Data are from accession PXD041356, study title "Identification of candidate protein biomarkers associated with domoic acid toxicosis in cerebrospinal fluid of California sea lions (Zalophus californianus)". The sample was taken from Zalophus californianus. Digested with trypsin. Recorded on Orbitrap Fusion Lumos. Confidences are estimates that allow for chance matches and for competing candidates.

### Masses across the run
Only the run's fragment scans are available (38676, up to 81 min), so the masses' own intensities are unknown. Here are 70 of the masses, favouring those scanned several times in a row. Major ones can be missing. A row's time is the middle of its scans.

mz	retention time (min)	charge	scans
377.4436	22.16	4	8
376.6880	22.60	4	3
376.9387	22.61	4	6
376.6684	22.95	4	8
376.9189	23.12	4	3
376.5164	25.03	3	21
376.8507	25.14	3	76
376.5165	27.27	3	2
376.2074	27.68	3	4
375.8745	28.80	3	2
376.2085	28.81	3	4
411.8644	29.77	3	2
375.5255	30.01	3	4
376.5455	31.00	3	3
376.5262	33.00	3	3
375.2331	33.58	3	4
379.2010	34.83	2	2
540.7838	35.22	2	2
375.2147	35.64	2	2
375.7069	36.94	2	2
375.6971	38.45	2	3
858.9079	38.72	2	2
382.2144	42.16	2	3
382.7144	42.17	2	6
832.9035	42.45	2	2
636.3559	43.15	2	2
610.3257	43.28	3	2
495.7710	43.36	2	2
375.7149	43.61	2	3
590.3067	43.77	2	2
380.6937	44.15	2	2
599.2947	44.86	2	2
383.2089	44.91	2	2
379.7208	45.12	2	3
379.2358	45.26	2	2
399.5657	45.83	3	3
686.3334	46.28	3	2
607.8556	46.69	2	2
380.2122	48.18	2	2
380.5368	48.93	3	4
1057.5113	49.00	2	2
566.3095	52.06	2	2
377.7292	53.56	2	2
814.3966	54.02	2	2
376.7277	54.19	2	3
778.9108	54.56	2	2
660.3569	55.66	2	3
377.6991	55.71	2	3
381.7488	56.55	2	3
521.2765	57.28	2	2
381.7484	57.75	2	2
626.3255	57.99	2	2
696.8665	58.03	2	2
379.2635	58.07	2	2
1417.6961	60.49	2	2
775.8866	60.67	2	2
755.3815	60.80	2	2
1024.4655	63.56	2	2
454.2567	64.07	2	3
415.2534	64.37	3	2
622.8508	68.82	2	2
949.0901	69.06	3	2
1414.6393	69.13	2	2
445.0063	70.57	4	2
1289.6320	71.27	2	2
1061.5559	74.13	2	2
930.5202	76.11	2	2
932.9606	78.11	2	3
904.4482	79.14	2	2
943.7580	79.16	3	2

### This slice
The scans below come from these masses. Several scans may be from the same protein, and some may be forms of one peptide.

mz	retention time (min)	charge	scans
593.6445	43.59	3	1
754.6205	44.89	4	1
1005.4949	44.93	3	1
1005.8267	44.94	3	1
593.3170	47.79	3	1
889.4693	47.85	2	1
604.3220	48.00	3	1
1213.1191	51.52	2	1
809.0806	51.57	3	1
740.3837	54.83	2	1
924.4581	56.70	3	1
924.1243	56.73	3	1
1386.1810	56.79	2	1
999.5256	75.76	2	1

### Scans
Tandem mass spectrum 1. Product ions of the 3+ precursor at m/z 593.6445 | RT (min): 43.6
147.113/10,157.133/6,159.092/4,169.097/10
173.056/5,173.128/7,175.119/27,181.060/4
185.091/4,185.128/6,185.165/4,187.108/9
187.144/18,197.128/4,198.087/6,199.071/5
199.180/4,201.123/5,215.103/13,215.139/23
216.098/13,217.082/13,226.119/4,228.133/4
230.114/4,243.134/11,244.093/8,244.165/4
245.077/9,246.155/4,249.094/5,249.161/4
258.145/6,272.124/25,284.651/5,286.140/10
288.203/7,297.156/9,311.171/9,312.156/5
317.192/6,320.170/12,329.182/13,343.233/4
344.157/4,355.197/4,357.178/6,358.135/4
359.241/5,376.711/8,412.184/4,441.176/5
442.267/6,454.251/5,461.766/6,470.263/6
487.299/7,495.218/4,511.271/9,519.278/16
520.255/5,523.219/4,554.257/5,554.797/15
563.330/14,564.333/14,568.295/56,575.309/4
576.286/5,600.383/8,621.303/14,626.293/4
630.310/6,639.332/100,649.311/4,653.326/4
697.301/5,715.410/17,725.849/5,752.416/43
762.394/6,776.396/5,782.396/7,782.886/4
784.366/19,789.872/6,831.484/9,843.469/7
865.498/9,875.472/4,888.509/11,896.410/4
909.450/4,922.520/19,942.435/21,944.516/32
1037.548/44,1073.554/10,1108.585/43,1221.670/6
Fragment annotation: [(175.119, "y1+"), (246.155, "y2+"), (317.192, "y3+"), (454.251, "y4+"), (511.271, "y5+"), (568.295, "y6+"), (284.651, "y6++"), (639.332, "y7+"), (320.170, "y7++"), (752.416, "y8+"), (376.711, "y8++"), (865.498, "y9+"), (922.520, "y10+"), (461.766, "y10++"), (1037.548, "y11+"), (519.278, "y11++"), (1108.585, "y12+"), (554.797, "y12++"), (1221.670, "y13+"), (215.103, "b2+"), (272.124, "b3+"), (653.326, "b7-H2O+"), (896.410, "b10-H2O+"), (187.108, "a2+"), (157.133, "internal LA-CO"), (173.056, "internal DG"), (185.128, "internal LA"), (187.144, "internal TL-CO"), (197.128, "internal TL-H2O"), (198.087, "internal NT-H2O"), (215.139, "internal TL"), (216.098, "internal NT"), (244.093, "internal DGA"), (286.140, "internal N[+0.9840]GL"), (311.171, "internal NTL-H2O"), (329.182, "internal NTL"), (344.157, "internal GANT"), (357.178, "internal LAN[+0.9840]G"), (358.135, "internal DGAN")]
Ranked matches:
1) VDGANTLAN[+0.9840]GLIAGGHAAR, 99%

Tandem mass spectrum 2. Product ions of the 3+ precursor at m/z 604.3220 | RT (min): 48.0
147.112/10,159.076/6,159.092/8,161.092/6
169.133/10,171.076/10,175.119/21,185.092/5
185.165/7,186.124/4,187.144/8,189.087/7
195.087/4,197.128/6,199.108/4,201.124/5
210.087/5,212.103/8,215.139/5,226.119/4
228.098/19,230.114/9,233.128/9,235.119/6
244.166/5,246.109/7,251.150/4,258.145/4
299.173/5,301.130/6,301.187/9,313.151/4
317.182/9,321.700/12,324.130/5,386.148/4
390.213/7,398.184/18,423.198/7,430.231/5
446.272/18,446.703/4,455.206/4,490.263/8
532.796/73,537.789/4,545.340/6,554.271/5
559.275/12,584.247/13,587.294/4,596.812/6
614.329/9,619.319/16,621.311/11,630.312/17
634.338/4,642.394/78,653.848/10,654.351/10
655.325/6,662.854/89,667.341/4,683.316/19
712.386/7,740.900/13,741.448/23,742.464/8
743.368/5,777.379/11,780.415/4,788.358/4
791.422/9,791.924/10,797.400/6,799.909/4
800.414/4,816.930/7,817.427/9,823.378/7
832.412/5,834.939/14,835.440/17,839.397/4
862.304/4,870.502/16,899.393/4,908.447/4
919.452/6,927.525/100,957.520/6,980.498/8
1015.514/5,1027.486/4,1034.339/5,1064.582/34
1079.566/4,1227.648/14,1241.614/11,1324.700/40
Fragment annotation: [(175.119, "y1+"), (446.272, "y4+"), (545.340, "y5+"), (642.394, "y6+"), (321.700, "y6++"), (870.502, "y8+"), (927.525, "y9+"), (1064.582, "y10+"), (532.796, "y10++"), (1227.648, "y11+"), (614.329, "y11++"), (1324.700, "y12+"), (662.854, "y12++"), (712.386, "y13++"), (740.900, "y14++"), (791.422, "y15++"), (834.939, "y16++"), (230.114, "b3+"), (653.848, "y12-H2O++"), (212.103, "b3-H2O+"), (313.151, "b4-H2O+"), (159.076, "internal AS"), (161.092, "internal ST-CO"), (169.133, "internal VP-CO"), (171.076, "internal ST-H2O"), (189.087, "internal ST"), (195.087, "internal HG"), (197.128, "internal VP"), (201.124, "internal SL"), (228.098, "internal STG-H2O"), (246.109, "internal STG"), (258.145, "internal TGV"), (301.130, "internal YH"), (324.130, "internal HGE"), (398.184, "internal PYH"), (423.198, "internal HGEV"), (455.206, "internal PYHG"), (584.247, "internal PYHGE"), (683.316, "internal PYHGEV"), (654.351, "y12-H2O++ isotope"), (791.924, "y15++ isotope"), (835.440, "y16++ isotope")]
Ranked matches:
1) AASTGVPYHGEVPVSLAR, 99%

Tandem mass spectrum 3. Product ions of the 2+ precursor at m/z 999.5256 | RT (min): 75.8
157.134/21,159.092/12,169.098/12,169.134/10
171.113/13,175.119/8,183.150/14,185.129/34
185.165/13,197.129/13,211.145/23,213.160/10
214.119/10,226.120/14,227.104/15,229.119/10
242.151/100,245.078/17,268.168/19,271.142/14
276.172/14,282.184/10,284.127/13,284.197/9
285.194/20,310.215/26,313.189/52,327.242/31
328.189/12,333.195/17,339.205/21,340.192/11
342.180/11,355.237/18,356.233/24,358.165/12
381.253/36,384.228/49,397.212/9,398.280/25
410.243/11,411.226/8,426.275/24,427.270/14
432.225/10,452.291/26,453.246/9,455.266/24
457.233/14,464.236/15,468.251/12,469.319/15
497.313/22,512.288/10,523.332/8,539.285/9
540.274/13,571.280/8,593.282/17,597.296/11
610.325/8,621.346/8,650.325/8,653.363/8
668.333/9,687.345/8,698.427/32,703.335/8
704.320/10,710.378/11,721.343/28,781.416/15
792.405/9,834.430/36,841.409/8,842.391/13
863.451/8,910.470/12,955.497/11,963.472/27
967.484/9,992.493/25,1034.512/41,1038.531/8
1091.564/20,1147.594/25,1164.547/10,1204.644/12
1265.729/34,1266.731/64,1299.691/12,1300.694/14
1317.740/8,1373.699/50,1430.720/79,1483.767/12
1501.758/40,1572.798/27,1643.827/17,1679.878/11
Fragment annotation: [(333.195, "y2+"), (464.236, "y3+"), (593.282, "y4+"), (721.343, "y5+"), (834.430, "y6+"), (963.472, "y7+"), (1034.512, "y8+"), (1147.594, "y9+"), (1373.699, "y11+"), (687.345, "y11++"), (1430.720, "y12+"), (1501.758, "y13+"), (1572.798, "y14+"), (1643.827, "y15+"), (185.129, "b2+"), (242.151, "b3+"), (355.237, "b4+"), (426.275, "b5+"), (497.313, "b6+"), (703.335, "y5-H2O+"), (704.320, "y5-NH3+"), (1483.767, "y13-H2O+"), (955.497, "y18-NH3++"), (157.134, "a2+"), (327.242, "a4+"), (398.280, "a5+"), (469.319, "a6+"), (214.119, "internal AAA"), (226.120, "internal AGP"), (271.142, "internal AAAG"), (284.127, "internal GPE"), (284.197, "internal LGL"), (313.189, "internal GLAA"), (340.192, "internal PEL"), (397.212, "internal GPEL"), (411.226, "internal PELA"), (540.274, "internal PELAE"), (159.092, "imm(W)")]
Ranked matches:
1) ALGLAAAGPELAELQEMWK, 99%
Looks chimeric with: VLDEFKPLVEEPQNLVK, charge 2, m/z 999.06; its peaks: b2+ 213.160, b3+ 328.189, b4+ 457.233, y6+ 698.427, y11+ 1265.729, b11+ 1299.691

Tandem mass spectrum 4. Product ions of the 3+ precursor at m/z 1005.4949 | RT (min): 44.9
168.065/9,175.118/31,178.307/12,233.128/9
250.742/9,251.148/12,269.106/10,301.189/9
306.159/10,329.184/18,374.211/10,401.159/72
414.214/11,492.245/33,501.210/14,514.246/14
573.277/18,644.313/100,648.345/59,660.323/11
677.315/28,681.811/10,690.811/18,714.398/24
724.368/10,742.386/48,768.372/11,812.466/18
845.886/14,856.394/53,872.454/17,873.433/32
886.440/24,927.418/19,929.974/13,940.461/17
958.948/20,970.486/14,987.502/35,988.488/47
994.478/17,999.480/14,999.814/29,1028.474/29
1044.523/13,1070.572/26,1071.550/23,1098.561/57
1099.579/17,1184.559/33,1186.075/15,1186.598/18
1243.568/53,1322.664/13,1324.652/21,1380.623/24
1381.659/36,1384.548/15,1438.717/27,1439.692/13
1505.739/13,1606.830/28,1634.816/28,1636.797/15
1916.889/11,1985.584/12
Fragment annotation: [(175.118, "y1+"), (573.277, "y4+"), (644.313, "y5+"), (856.394, "y7+"), (927.418, "y8+"), (1028.474, "y9+"), (1243.568, "y11+"), (1380.623, "y12+"), (690.811, "y12++"), (845.886, "y16++"), (1916.889, "y18+"), (958.948, "y18++"), (648.345, "b6+"), (1098.561, "b11+"), (1324.652, "b13+"), (1381.659, "b14+"), (1438.717, "b15+"), (768.372, "b16++"), (1634.816, "b17+"), (886.440, "b18++"), (929.974, "b19++"), (1044.523, "b21++"), (1186.075, "b24++"), (681.811, "y12-H2O++"), (251.148, "b5-H2O++"), (1070.572, "a11+"), (1606.830, "a17+"), (999.480, "precursor-H2O+++"), (999.814, "precursor-NH3+++"), (492.245, "internal PPAPE")]
Ranked matches:
1) RPPAPEPPAGQPEGGPVHSQTAPDAPWDR, 99%

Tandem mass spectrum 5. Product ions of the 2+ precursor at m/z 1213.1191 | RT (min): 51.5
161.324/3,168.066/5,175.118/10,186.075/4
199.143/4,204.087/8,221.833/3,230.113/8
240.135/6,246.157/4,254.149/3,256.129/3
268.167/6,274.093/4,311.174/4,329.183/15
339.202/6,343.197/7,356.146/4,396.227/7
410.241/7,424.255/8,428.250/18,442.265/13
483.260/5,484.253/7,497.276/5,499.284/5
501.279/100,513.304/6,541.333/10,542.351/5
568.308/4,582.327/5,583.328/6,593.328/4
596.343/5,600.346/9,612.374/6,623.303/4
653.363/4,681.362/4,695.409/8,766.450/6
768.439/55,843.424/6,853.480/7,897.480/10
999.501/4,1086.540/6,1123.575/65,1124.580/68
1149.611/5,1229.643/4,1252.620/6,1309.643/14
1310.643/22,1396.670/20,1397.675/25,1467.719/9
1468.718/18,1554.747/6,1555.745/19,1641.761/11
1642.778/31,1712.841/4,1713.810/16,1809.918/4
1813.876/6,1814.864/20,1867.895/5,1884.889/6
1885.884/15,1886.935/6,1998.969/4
Fragment annotation: [(175.118, "y1+"), (246.157, "y2+"), (501.279, "y5+"), (600.346, "y6+"), (768.439, "y8+"), (897.480, "y9+"), (1123.575, "y11+"), (1252.620, "y12+"), (1309.643, "y13+"), (1396.670, "y14+"), (1467.719, "y15+"), (1554.747, "y16+"), (1641.761, "y17+"), (1813.876, "y19+"), (1884.889, "y20+"), (999.501, "y21++"), (199.143, "b2+"), (428.250, "b5+"), (541.333, "b6+"), (612.374, "b7+"), (483.260, "y5-H2O+"), (484.253, "y5-NH3+"), (582.327, "y6-H2O+"), (583.328, "y6-NH3+"), (653.363, "y7-H2O+"), (1867.895, "y20-NH3+"), (268.167, "b3-H2O+"), (339.202, "b4-H2O+"), (410.241, "b5-H2O+"), (695.409, "b8-H2O+"), (766.450, "b9-H2O+"), (853.480, "b10-H2O+"), (230.113, "internal SAA"), (256.129, "internal PSA"), (329.183, "internal VSAA"), (343.197, "internal SAAI"), (356.146, "internal EPE"), (623.303, "internal PEEPAV"), (1124.580, "y11+ isotope"), (1310.643, "y13+ isotope"), (1397.675, "y14+ isotope")]
Ranked matches:
1) VVSAAIATASSASGEPEEPAVPSAAR, 99%

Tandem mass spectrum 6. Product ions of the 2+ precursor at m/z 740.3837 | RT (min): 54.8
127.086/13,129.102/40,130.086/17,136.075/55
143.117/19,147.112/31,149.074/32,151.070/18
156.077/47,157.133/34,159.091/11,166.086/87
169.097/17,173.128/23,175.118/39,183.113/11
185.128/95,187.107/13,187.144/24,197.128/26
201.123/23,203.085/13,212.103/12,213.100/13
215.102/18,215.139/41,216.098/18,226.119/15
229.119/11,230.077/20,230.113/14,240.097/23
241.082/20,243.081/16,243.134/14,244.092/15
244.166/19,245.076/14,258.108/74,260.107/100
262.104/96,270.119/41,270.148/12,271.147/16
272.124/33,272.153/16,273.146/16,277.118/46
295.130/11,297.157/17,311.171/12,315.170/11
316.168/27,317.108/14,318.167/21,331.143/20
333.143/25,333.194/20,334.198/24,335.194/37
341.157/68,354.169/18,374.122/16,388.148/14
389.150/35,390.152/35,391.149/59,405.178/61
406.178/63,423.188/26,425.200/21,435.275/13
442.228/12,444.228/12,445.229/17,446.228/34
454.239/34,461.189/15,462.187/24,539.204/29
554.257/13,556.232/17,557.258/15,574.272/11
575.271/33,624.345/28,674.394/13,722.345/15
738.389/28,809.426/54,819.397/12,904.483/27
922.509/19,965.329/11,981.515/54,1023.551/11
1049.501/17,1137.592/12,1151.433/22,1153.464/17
Against scan 1, this peptide measures about 299.16 Da lighter. The peaks in common include that scan's b2+ and b3+. Moved by the same mass: scan 1's y11+ to 738.389 (y8+ here), y12+ to 809.426 (y9+ here), y13+ to 922.509 (y10+ here).
Fragment annotation: [(156.077, "y1+"), (213.100, "y2+"), (270.119, "y3+"), (341.157, "y4+"), (454.239, "y5+"), (624.345, "y7+"), (738.389, "y8+"), (809.426, "y9+"), (922.509, "y10+"), (1023.551, "y11+"), (1137.592, "y12+"), (215.102, "b2+"), (272.124, "b3+"), (187.107, "a2+")]
Ranked matches:
1) VDGANTLANGLIAGGH, 99%

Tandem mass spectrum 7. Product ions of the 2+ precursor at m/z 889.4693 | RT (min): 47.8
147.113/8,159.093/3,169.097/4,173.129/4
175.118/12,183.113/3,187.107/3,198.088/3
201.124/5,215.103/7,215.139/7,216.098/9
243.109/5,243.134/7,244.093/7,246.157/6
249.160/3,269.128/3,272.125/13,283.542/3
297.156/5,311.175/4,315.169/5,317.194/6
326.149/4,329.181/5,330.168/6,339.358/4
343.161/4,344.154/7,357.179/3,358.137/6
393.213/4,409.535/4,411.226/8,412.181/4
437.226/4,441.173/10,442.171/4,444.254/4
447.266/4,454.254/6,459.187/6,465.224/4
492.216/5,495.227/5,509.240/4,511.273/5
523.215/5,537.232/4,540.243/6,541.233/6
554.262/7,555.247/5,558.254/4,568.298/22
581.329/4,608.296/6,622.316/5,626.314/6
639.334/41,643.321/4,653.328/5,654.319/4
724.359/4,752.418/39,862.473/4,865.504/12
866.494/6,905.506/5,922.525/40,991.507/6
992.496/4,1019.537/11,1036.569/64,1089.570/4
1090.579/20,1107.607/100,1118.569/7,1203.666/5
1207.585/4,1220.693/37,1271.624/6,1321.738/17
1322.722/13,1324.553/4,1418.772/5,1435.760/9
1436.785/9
Relative to scan 1, the neutral mass is about 0.99 Da lighter. Shared peaks include that scan's y3+, y4+, y5+, y6+, y7+, y8+, y9+ and y10+. Moved by the same mass: scan 1's y11+ to 1036.569, y12+ to 1107.607, y13+ to 1220.693.
Fragment annotation: [(175.118, "y1+"), (246.157, "y2+"), (317.194, "y3+"), (454.254, "y4+"), (511.273, "y5+"), (568.298, "y6+"), (639.334, "y7+"), (752.418, "y8+"), (865.504, "y9+"), (922.525, "y10+"), (1036.569, "y11+"), (1107.607, "y12+"), (1220.693, "y13+"), (1321.738, "y14+"), (215.103, "b2+"), (272.125, "b3+"), (343.161, "b4+"), (558.254, "b6+"), (437.226, "y4-NH3+"), (905.506, "y10-NH3+"), (1019.537, "y11-NH3+"), (1090.579, "y12-NH3+"), (1203.666, "y13-NH3+"), (540.243, "b6-H2O+"), (653.328, "b7-H2O+"), (724.359, "b8-H2O+"), (187.107, "a2+"), (315.169, "a4+"), (198.088, "internal NT-H2O"), (215.139, "internal TL"), (216.098, "internal NT"), (243.109, "internal GAN"), (244.093, "internal DGA"), (311.175, "internal NTL-H2O"), (329.181, "internal NTL"), (358.137, "internal DGAN")]
Ranked matches:
1) VDGANTLANGLIAGGHAAR, 99%

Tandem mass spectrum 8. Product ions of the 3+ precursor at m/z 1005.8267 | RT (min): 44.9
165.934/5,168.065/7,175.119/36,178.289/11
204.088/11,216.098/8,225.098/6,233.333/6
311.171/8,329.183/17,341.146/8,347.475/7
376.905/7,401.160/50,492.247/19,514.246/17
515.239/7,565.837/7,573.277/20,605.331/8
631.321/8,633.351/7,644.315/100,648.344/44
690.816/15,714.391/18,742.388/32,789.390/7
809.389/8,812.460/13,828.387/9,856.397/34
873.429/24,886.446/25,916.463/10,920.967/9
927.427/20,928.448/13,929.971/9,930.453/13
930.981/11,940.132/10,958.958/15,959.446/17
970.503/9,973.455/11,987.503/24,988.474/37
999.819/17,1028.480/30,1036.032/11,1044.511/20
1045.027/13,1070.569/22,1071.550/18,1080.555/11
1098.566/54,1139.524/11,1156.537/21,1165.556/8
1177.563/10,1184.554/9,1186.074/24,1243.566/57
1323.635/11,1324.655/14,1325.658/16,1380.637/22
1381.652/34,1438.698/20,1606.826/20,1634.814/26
Fragment annotation: [(175.119, "y1+"), (573.277, "y4+"), (644.315, "y5+"), (856.397, "y7+"), (927.427, "y8+"), (1028.480, "y9+"), (1156.537, "y10+"), (1243.566, "y11+"), (1380.637, "y12+"), (690.816, "y12++"), (958.958, "y18++"), (648.344, "b6+"), (970.503, "b10+"), (1098.566, "b11+"), (1324.655, "b13+"), (1438.698, "b15+"), (1634.814, "b17+"), (886.446, "b18++"), (929.971, "b19++"), (1044.511, "b21++"), (1186.074, "b24++"), (1139.524, "y10-NH3+"), (1323.635, "y26-H2O++"), (631.321, "b6-NH3+"), (1080.555, "b11-H2O+"), (920.967, "b19-H2O++"), (1177.563, "b24-NH3++"), (1070.569, "a11+"), (1606.826, "a17+"), (999.819, "precursor-NH3+++"), (216.098, "internal SQ"), (225.098, "internal HS"), (311.171, "internal GGPV"), (341.146, "internal PEGG"), (492.247, "internal PPAPE"), (1325.658, "b13+ isotope"), (1381.652, "y12+ isotope")]
Ranked matches:
1) RPPAPEPPAGQPEGGPVHSQTAPDAPWDR picked at isotope +1, 99%

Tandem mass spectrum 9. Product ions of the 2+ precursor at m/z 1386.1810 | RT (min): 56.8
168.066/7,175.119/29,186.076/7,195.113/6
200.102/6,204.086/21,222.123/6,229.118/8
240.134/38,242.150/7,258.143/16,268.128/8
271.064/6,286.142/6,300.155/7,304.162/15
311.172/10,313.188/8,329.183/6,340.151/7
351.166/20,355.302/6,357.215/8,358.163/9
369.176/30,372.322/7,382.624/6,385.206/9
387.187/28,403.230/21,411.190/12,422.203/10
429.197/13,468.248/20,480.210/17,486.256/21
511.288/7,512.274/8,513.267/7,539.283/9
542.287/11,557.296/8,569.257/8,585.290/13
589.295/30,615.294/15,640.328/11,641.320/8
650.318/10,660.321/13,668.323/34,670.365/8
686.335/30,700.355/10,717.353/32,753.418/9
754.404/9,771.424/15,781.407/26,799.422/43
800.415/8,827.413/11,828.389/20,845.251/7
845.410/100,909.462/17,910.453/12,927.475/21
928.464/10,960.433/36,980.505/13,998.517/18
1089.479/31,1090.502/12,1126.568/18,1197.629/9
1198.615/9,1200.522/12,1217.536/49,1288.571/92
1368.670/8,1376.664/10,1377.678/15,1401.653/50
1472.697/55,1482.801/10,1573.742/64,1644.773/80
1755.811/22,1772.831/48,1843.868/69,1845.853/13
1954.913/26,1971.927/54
Fragment annotation: [(175.119, "y1+"), (304.162, "y2+"), (403.230, "y3+"), (589.295, "y5+"), (660.321, "y6+"), (717.353, "y7+"), (845.410, "y8+"), (960.433, "y9+"), (1089.479, "y10+"), (1217.536, "y11+"), (1288.571, "y12+"), (1401.653, "y13+"), (1472.697, "y14+"), (1573.742, "y15+"), (1644.773, "y16+"), (1772.831, "y17+"), (1843.868, "y18+"), (1971.927, "y19+"), (258.143, "b2+"), (387.187, "b3+"), (486.256, "b4+"), (615.294, "b5+"), (686.335, "b6+"), (799.422, "b7+"), (927.475, "b8+"), (998.517, "b9+"), (1126.568, "b10+"), (1197.629, "b11+"), (1482.801, "b14+"), (827.413, "y8-H2O+"), (828.389, "y8-NH3+"), (1200.522, "y11-NH3+"), (1755.811, "y17-NH3+"), (1954.913, "y19-NH3+"), (240.134, "b2-H2O+"), (369.176, "b3-H2O+"), (468.248, "b4-H2O+"), (668.323, "b6-H2O+"), (781.407, "b7-H2O+"), (909.462, "b8-H2O+"), (910.453, "b8-NH3+"), (980.505, "b9-H2O+"), (771.424, "a7+"), (1376.664, "precursor-H2O++"), (200.102, "internal QA"), (229.118, "internal EV"), (242.150, "internal IQ"), (300.155, "internal VEA"), (313.188, "internal AIQ"), (340.151, "internal EVE-H2O"), (357.215, "internal KEV"), (358.163, "internal EVE"), (429.197, "internal EVEA")]
Ranked matches:
1) EKEVEAIQAQATALAQEDQGAGEVER picked at isotope +1, 99%

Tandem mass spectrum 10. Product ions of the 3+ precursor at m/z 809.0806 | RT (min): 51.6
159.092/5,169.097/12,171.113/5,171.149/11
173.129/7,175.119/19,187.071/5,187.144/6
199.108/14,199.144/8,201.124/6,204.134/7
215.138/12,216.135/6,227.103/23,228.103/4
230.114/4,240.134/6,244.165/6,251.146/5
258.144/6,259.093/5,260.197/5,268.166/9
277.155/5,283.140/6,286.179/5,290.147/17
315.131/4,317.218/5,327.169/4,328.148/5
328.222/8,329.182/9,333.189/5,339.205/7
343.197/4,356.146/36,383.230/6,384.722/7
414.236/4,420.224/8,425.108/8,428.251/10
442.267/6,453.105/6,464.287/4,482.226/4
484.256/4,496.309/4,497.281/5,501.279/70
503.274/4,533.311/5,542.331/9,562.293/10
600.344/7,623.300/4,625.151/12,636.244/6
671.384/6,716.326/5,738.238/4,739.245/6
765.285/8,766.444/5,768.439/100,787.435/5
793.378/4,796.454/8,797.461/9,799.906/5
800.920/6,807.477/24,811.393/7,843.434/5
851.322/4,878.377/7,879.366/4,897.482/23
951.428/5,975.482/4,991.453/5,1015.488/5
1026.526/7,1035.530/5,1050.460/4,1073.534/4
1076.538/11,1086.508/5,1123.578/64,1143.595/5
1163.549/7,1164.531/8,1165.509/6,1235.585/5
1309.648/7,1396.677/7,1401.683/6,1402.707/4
Same neutral mass as scan 5, in a different charge state and at about the same time. Shared peaks include scan 5's y1+, y5+, y6+, y8+, y9+, y11+, y13+ and y14+.
Fragment annotation: [(175.119, "y1+"), (501.279, "y5+"), (251.146, "y5++"), (600.344, "y6+"), (671.384, "y7+"), (768.439, "y8+"), (384.722, "y8++"), (897.482, "y9+"), (1026.526, "y10+"), (1123.578, "y11+"), (562.293, "y11++"), (1309.648, "y13+"), (1396.677, "y14+"), (199.144, "b2+"), (286.179, "b3+"), (428.251, "b5+"), (484.256, "y5-NH3+"), (1235.585, "y12-NH3+"), (268.166, "b3-H2O+"), (339.205, "b4-H2O+"), (766.444, "b9-H2O+"), (171.149, "a2+"), (169.097, "internal PA"), (171.113, "internal AV"), (187.071, "internal GE"), (199.108, "internal EP-CO"), (227.103, "internal EP"), (230.114, "internal SAA"), (240.134, "internal VSA-H2O"), (258.144, "internal VSA"), (259.093, "internal EE"), (327.169, "internal PSAA"), (329.182, "internal VSAA"), (343.197, "internal SAAI"), (356.146, "internal EPE")]
Ranked matches:
1) VVSAAIATASSASGEPEEPAVPSAAR, 99%

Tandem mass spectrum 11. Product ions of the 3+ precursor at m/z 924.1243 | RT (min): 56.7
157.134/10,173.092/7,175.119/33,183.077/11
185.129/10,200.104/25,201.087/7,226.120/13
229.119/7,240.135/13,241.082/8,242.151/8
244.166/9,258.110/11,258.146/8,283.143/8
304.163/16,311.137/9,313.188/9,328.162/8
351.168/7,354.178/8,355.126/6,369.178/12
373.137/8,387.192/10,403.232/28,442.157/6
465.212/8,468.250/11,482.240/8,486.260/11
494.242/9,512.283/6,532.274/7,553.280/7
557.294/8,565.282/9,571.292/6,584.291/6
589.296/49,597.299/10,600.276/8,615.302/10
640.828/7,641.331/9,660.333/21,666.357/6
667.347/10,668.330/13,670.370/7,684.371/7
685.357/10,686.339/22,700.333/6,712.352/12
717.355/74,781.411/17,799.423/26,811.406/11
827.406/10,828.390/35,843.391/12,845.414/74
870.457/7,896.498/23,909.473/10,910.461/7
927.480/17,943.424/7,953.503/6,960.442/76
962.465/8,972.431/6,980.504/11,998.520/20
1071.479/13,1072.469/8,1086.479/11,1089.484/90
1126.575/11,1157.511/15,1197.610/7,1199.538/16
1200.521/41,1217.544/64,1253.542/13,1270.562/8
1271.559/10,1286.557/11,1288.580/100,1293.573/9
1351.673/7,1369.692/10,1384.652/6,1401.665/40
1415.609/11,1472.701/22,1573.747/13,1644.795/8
Fragment annotation: [(175.119, "y1+"), (304.163, "y2+"), (403.232, "y3+"), (532.274, "y4+"), (589.296, "y5+"), (660.333, "y6+"), (717.355, "y7+"), (845.414, "y8+"), (960.442, "y9+"), (1089.484, "y10+"), (1217.544, "y11+"), (1288.580, "y12+"), (1401.665, "y13+"), (1472.701, "y14+"), (1573.747, "y15+"), (1644.795, "y16+"), (258.146, "b2+"), (387.192, "b3+"), (486.260, "b4+"), (615.302, "b5+"), (686.339, "b6+"), (799.423, "b7+"), (927.480, "b8+"), (998.520, "b9+"), (1126.575, "b10+"), (1197.610, "b11+"), (1369.692, "b13+"), (685.357, "b13++"), (700.333, "y7-NH3+"), (827.406, "y8-H2O+"), (828.390, "y8-NH3+"), (1071.479, "y10-H2O+"), (1199.538, "y11-H2O+"), (1200.521, "y11-NH3+"), (600.276, "y11-H2O++"), (1270.562, "y12-H2O+"), (1271.559, "y12-NH3+"), (240.135, "b2-H2O+"), (369.178, "b3-H2O+"), (468.250, "b4-H2O+"), (668.330, "b6-H2O+"), (781.411, "b7-H2O+"), (909.473, "b8-H2O+"), (910.461, "b8-NH3+"), (980.504, "b9-H2O+"), (640.828, "b12-H2O++"), (157.134, "internal AI-CO"), (173.092, "internal AT"), (183.077, "internal EA-H2O"), (185.129, "internal AI"), (200.104, "internal QA"), (201.087, "internal EA"), (229.119, "internal EV"), (242.151, "internal IQ"), (258.110, "internal QE"), (313.188, "internal AIQ"), (328.162, "internal QAQ"), (355.126, "internal QED-H2O"), (373.137, "internal QED"), (641.331, "b12-H2O++ isotope")]
Ranked matches:
1) EKEVEAIQAQATALAQEDQGAGEVER, 99%

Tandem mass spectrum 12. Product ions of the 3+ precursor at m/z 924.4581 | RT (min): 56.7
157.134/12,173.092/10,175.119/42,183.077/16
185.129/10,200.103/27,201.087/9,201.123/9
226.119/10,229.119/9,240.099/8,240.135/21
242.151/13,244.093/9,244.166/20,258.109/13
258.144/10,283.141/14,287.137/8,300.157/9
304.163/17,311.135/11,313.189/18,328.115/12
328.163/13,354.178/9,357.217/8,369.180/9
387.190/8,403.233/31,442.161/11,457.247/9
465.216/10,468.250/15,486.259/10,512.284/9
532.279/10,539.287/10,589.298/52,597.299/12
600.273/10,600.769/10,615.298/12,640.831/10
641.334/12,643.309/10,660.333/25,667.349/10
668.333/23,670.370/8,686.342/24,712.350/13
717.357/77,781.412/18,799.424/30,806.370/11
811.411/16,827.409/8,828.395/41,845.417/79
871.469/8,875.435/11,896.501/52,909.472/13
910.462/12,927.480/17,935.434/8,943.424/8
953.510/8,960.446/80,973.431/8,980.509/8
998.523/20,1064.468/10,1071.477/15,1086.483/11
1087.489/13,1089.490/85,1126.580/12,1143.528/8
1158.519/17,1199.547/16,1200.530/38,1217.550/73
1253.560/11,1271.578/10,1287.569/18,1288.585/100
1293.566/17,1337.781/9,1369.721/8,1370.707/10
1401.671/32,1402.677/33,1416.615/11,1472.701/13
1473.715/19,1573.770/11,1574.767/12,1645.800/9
Fragment annotation: [(175.119, "y1+"), (304.163, "y2+"), (403.233, "y3+"), (532.279, "y4+"), (589.298, "y5+"), (660.333, "y6+"), (717.357, "y7+"), (845.417, "y8+"), (960.446, "y9+"), (1089.490, "y10+"), (1217.550, "y11+"), (1288.585, "y12+"), (1401.671, "y13+"), (1472.701, "y14+"), (1573.770, "y15+"), (258.144, "b2+"), (387.190, "b3+"), (486.259, "b4+"), (615.298, "b5+"), (686.342, "b6+"), (799.424, "b7+"), (927.480, "b8+"), (998.523, "b9+"), (1126.580, "b10+"), (287.137, "y2-NH3+"), (643.309, "y6-NH3+"), (827.409, "y8-H2O+"), (828.395, "y8-NH3+"), (943.424, "y9-NH3+"), (1071.477, "y10-H2O+"), (1199.547, "y11-H2O+"), (1200.530, "y11-NH3+"), (600.273, "y11-H2O++"), (600.769, "y11-NH3++"), (240.135, "b2-H2O+"), (369.180, "b3-H2O+"), (468.250, "b4-H2O+"), (668.333, "b6-H2O+"), (781.412, "b7-H2O+"), (909.472, "b8-H2O+"), (910.462, "b8-NH3+"), (980.509, "b9-H2O+"), (640.831, "b12-H2O++"), (157.134, "internal AI-CO"), (173.092, "internal AT"), (183.077, "internal EA-H2O"), (185.129, "internal AI"), (200.103, "internal QA"), (201.087, "internal EA"), (201.123, "internal EV-CO"), (229.119, "internal EV"), (240.099, "internal QE-H2O"), (242.151, "internal IQ"), (244.093, "internal DQ"), (258.109, "internal QE"), (300.157, "internal VEA"), (313.189, "internal AIQ"), (328.163, "internal QAQ"), (357.217, "internal KEV"), (641.334, "b12-H2O++ isotope"), (1402.677, "y13+ isotope"), (1473.715, "y14+ isotope"), (1574.767, "y15+ isotope")]
Ranked matches:
1) EKEVEAIQAQATALAQEDQGAGEVER picked at isotope +1, 99%

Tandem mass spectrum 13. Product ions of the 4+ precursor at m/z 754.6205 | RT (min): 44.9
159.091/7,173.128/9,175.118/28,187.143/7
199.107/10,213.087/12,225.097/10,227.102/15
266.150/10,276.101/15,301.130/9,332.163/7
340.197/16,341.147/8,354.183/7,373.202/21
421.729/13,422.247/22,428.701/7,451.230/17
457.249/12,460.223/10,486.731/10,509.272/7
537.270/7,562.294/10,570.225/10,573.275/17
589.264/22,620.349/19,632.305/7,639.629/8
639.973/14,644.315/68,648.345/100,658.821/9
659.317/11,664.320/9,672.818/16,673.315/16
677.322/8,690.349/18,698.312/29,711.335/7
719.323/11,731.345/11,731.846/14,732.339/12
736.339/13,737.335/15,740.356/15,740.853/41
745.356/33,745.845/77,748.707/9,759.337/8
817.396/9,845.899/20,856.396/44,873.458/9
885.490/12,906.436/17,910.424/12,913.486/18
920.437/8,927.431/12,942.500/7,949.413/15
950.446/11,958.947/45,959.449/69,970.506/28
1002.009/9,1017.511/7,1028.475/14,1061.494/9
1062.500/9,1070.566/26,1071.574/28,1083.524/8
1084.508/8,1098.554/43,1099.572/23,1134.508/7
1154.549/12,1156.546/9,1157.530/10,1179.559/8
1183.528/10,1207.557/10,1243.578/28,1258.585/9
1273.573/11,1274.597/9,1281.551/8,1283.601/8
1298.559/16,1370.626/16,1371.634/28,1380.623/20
Fragment annotation: [(175.118, "y1+"), (573.275, "y4+"), (644.315, "y5+"), (759.337, "y6+"), (856.396, "y7+"), (428.701, "y7++"), (927.431, "y8+"), (1028.475, "y9+"), (1156.546, "y10+"), (1243.578, "y11+"), (1380.623, "y12+"), (740.356, "y13++"), (817.396, "y15++"), (845.899, "y16++"), (910.424, "y17++"), (958.947, "y18++"), (639.629, "y18+++"), (422.247, "b4+"), (648.345, "b6+"), (373.202, "b7++"), (421.729, "b8++"), (913.486, "b9+"), (457.249, "b9++"), (970.506, "b10+"), (1098.554, "b11+"), (731.345, "y13-H2O++"), (731.846, "y13-NH3++"), (950.446, "y18-NH3++"), (711.335, "b15-NH3++"), (620.349, "a6+"), (885.490, "a9+"), (1070.566, "a11+"), (266.150, "internal PPA"), (341.147, "internal PEGG"), (451.230, "internal PPAGQ"), (159.091, "imm(W)"), (740.853, "y13++ isotope"), (959.449, "y18++ isotope"), (1071.574, "a11+ isotope")]
Ranked matches:
1) RPPAPEPPAGQPEGGPVHSQTAPDAPWDR picked at isotope +1, 99%

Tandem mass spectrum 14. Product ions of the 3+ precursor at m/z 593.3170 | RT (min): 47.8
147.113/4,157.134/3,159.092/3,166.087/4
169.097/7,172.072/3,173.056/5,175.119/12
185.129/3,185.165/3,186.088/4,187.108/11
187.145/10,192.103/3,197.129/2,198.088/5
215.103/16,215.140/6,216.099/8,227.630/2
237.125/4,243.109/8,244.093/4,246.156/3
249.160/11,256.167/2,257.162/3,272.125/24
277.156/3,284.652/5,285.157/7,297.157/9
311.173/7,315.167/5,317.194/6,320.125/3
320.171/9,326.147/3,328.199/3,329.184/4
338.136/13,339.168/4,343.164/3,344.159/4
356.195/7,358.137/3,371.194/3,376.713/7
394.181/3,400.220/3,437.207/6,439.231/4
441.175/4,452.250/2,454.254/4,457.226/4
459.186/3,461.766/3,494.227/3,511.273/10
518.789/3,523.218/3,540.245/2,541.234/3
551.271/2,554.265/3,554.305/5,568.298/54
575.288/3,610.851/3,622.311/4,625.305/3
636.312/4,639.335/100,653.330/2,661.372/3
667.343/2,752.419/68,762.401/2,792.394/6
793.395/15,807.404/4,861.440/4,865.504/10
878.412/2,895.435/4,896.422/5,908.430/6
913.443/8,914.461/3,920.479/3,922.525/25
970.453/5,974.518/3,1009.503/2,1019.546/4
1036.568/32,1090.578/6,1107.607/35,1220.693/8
Same neutral mass as scan 7, in a different charge state and at about the same time. The peaks in common include scan 7's y6+, y7+, y8+, y9+, y10+, y11+, y12+ and y13+.
Fragment annotation: [(175.119, "y1+"), (246.156, "y2+"), (317.194, "y3+"), (454.254, "y4+"), (227.630, "y4++"), (511.273, "y5+"), (568.298, "y6+"), (284.652, "y6++"), (639.335, "y7+"), (320.171, "y7++"), (752.419, "y8+"), (376.713, "y8++"), (865.504, "y9+"), (922.525, "y10+"), (461.766, "y10++"), (1036.568, "y11+"), (518.789, "y11++"), (1107.607, "y12+"), (554.305, "y12++"), (1220.693, "y13+"), (610.851, "y13++"), (661.372, "y14++"), (215.103, "b2+"), (272.125, "b3+"), (343.164, "b4+"), (913.443, "b10+"), (551.271, "y6-NH3+"), (622.311, "y7-NH3+"), (1019.546, "y11-NH3+"), (1090.578, "y12-NH3+"), (540.245, "b6-H2O+"), (653.330, "b7-H2O+"), (895.435, "b10-H2O+"), (896.422, "b10-NH3+"), (1009.503, "b11-NH3+"), (187.108, "a2+"), (315.167, "a4+"), (157.134, "internal LA-CO"), (172.072, "internal NG"), (173.056, "internal DG"), (185.129, "internal LA"), (186.088, "internal AN"), (187.145, "internal TL-CO"), (197.129, "internal TL-H2O"), (198.088, "internal NT-H2O"), (215.140, "internal TL"), (216.099, "internal NT"), (243.109, "internal GAN"), (244.093, "internal DGA"), (285.157, "internal NGL"), (311.173, "internal NTL-H2O"), (329.184, "internal NTL"), (344.159, "internal GANT"), (356.195, "internal LANG"), (358.137, "internal DGAN"), (400.220, "internal ANTL")]
Ranked matches:
1) VDGANTLANGLIAGGHAAR, 99%

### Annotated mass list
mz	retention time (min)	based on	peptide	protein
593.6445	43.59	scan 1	VDGANTLAN[+0.9840]GLIAGGHAAR	SPTBN2
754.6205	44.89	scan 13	RPPAPEPPAGQPEGGPVHSQTAPDAPWDR picked at isotope +1	SPTBN2
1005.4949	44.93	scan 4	RPPAPEPPAGQPEGGPVHSQTAPDAPWDR	SPTBN2
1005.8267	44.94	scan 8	RPPAPEPPAGQPEGGPVHSQTAPDAPWDR picked at isotope +1	SPTBN2
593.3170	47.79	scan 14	VDGANTLANGLIAGGHAAR	SPTBN2
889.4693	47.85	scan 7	VDGANTLANGLIAGGHAAR	SPTBN2
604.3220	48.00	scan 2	AASTGVPYHGEVPVSLAR	SPTBN2
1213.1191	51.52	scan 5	VVSAAIATASSASGEPEEPAVPSAAR	SPTBN2
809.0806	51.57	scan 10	VVSAAIATASSASGEPEEPAVPSAAR	SPTBN2
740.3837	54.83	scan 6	VDGANTLANGLIAGGH	SPTBN2
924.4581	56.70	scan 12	EKEVEAIQAQATALAQEDQGAGEVER picked at isotope +1	SPTBN2
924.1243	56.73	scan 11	EKEVEAIQAQATALAQEDQGAGEVER	SPTBN2
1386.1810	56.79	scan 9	EKEVEAIQAQATALAQEDQGAGEVER picked at isotope +1	SPTBN2
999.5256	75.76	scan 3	ALGLAAAGPELAELQEMWK	SPTBN2

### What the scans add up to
- Scans 1, 2, 3, 4, 5, 6, 7, 8, 9, 10, 11, 12, 13 and 14: 7 peptides of Spectrin beta chain (SPTBN2, A0A6P9EVW2). These scans cover residues 1436-1461, 1553-1571, 1751-1769, 2097-2125, 2263-2280 and 2322-2347 of its 2390 residues.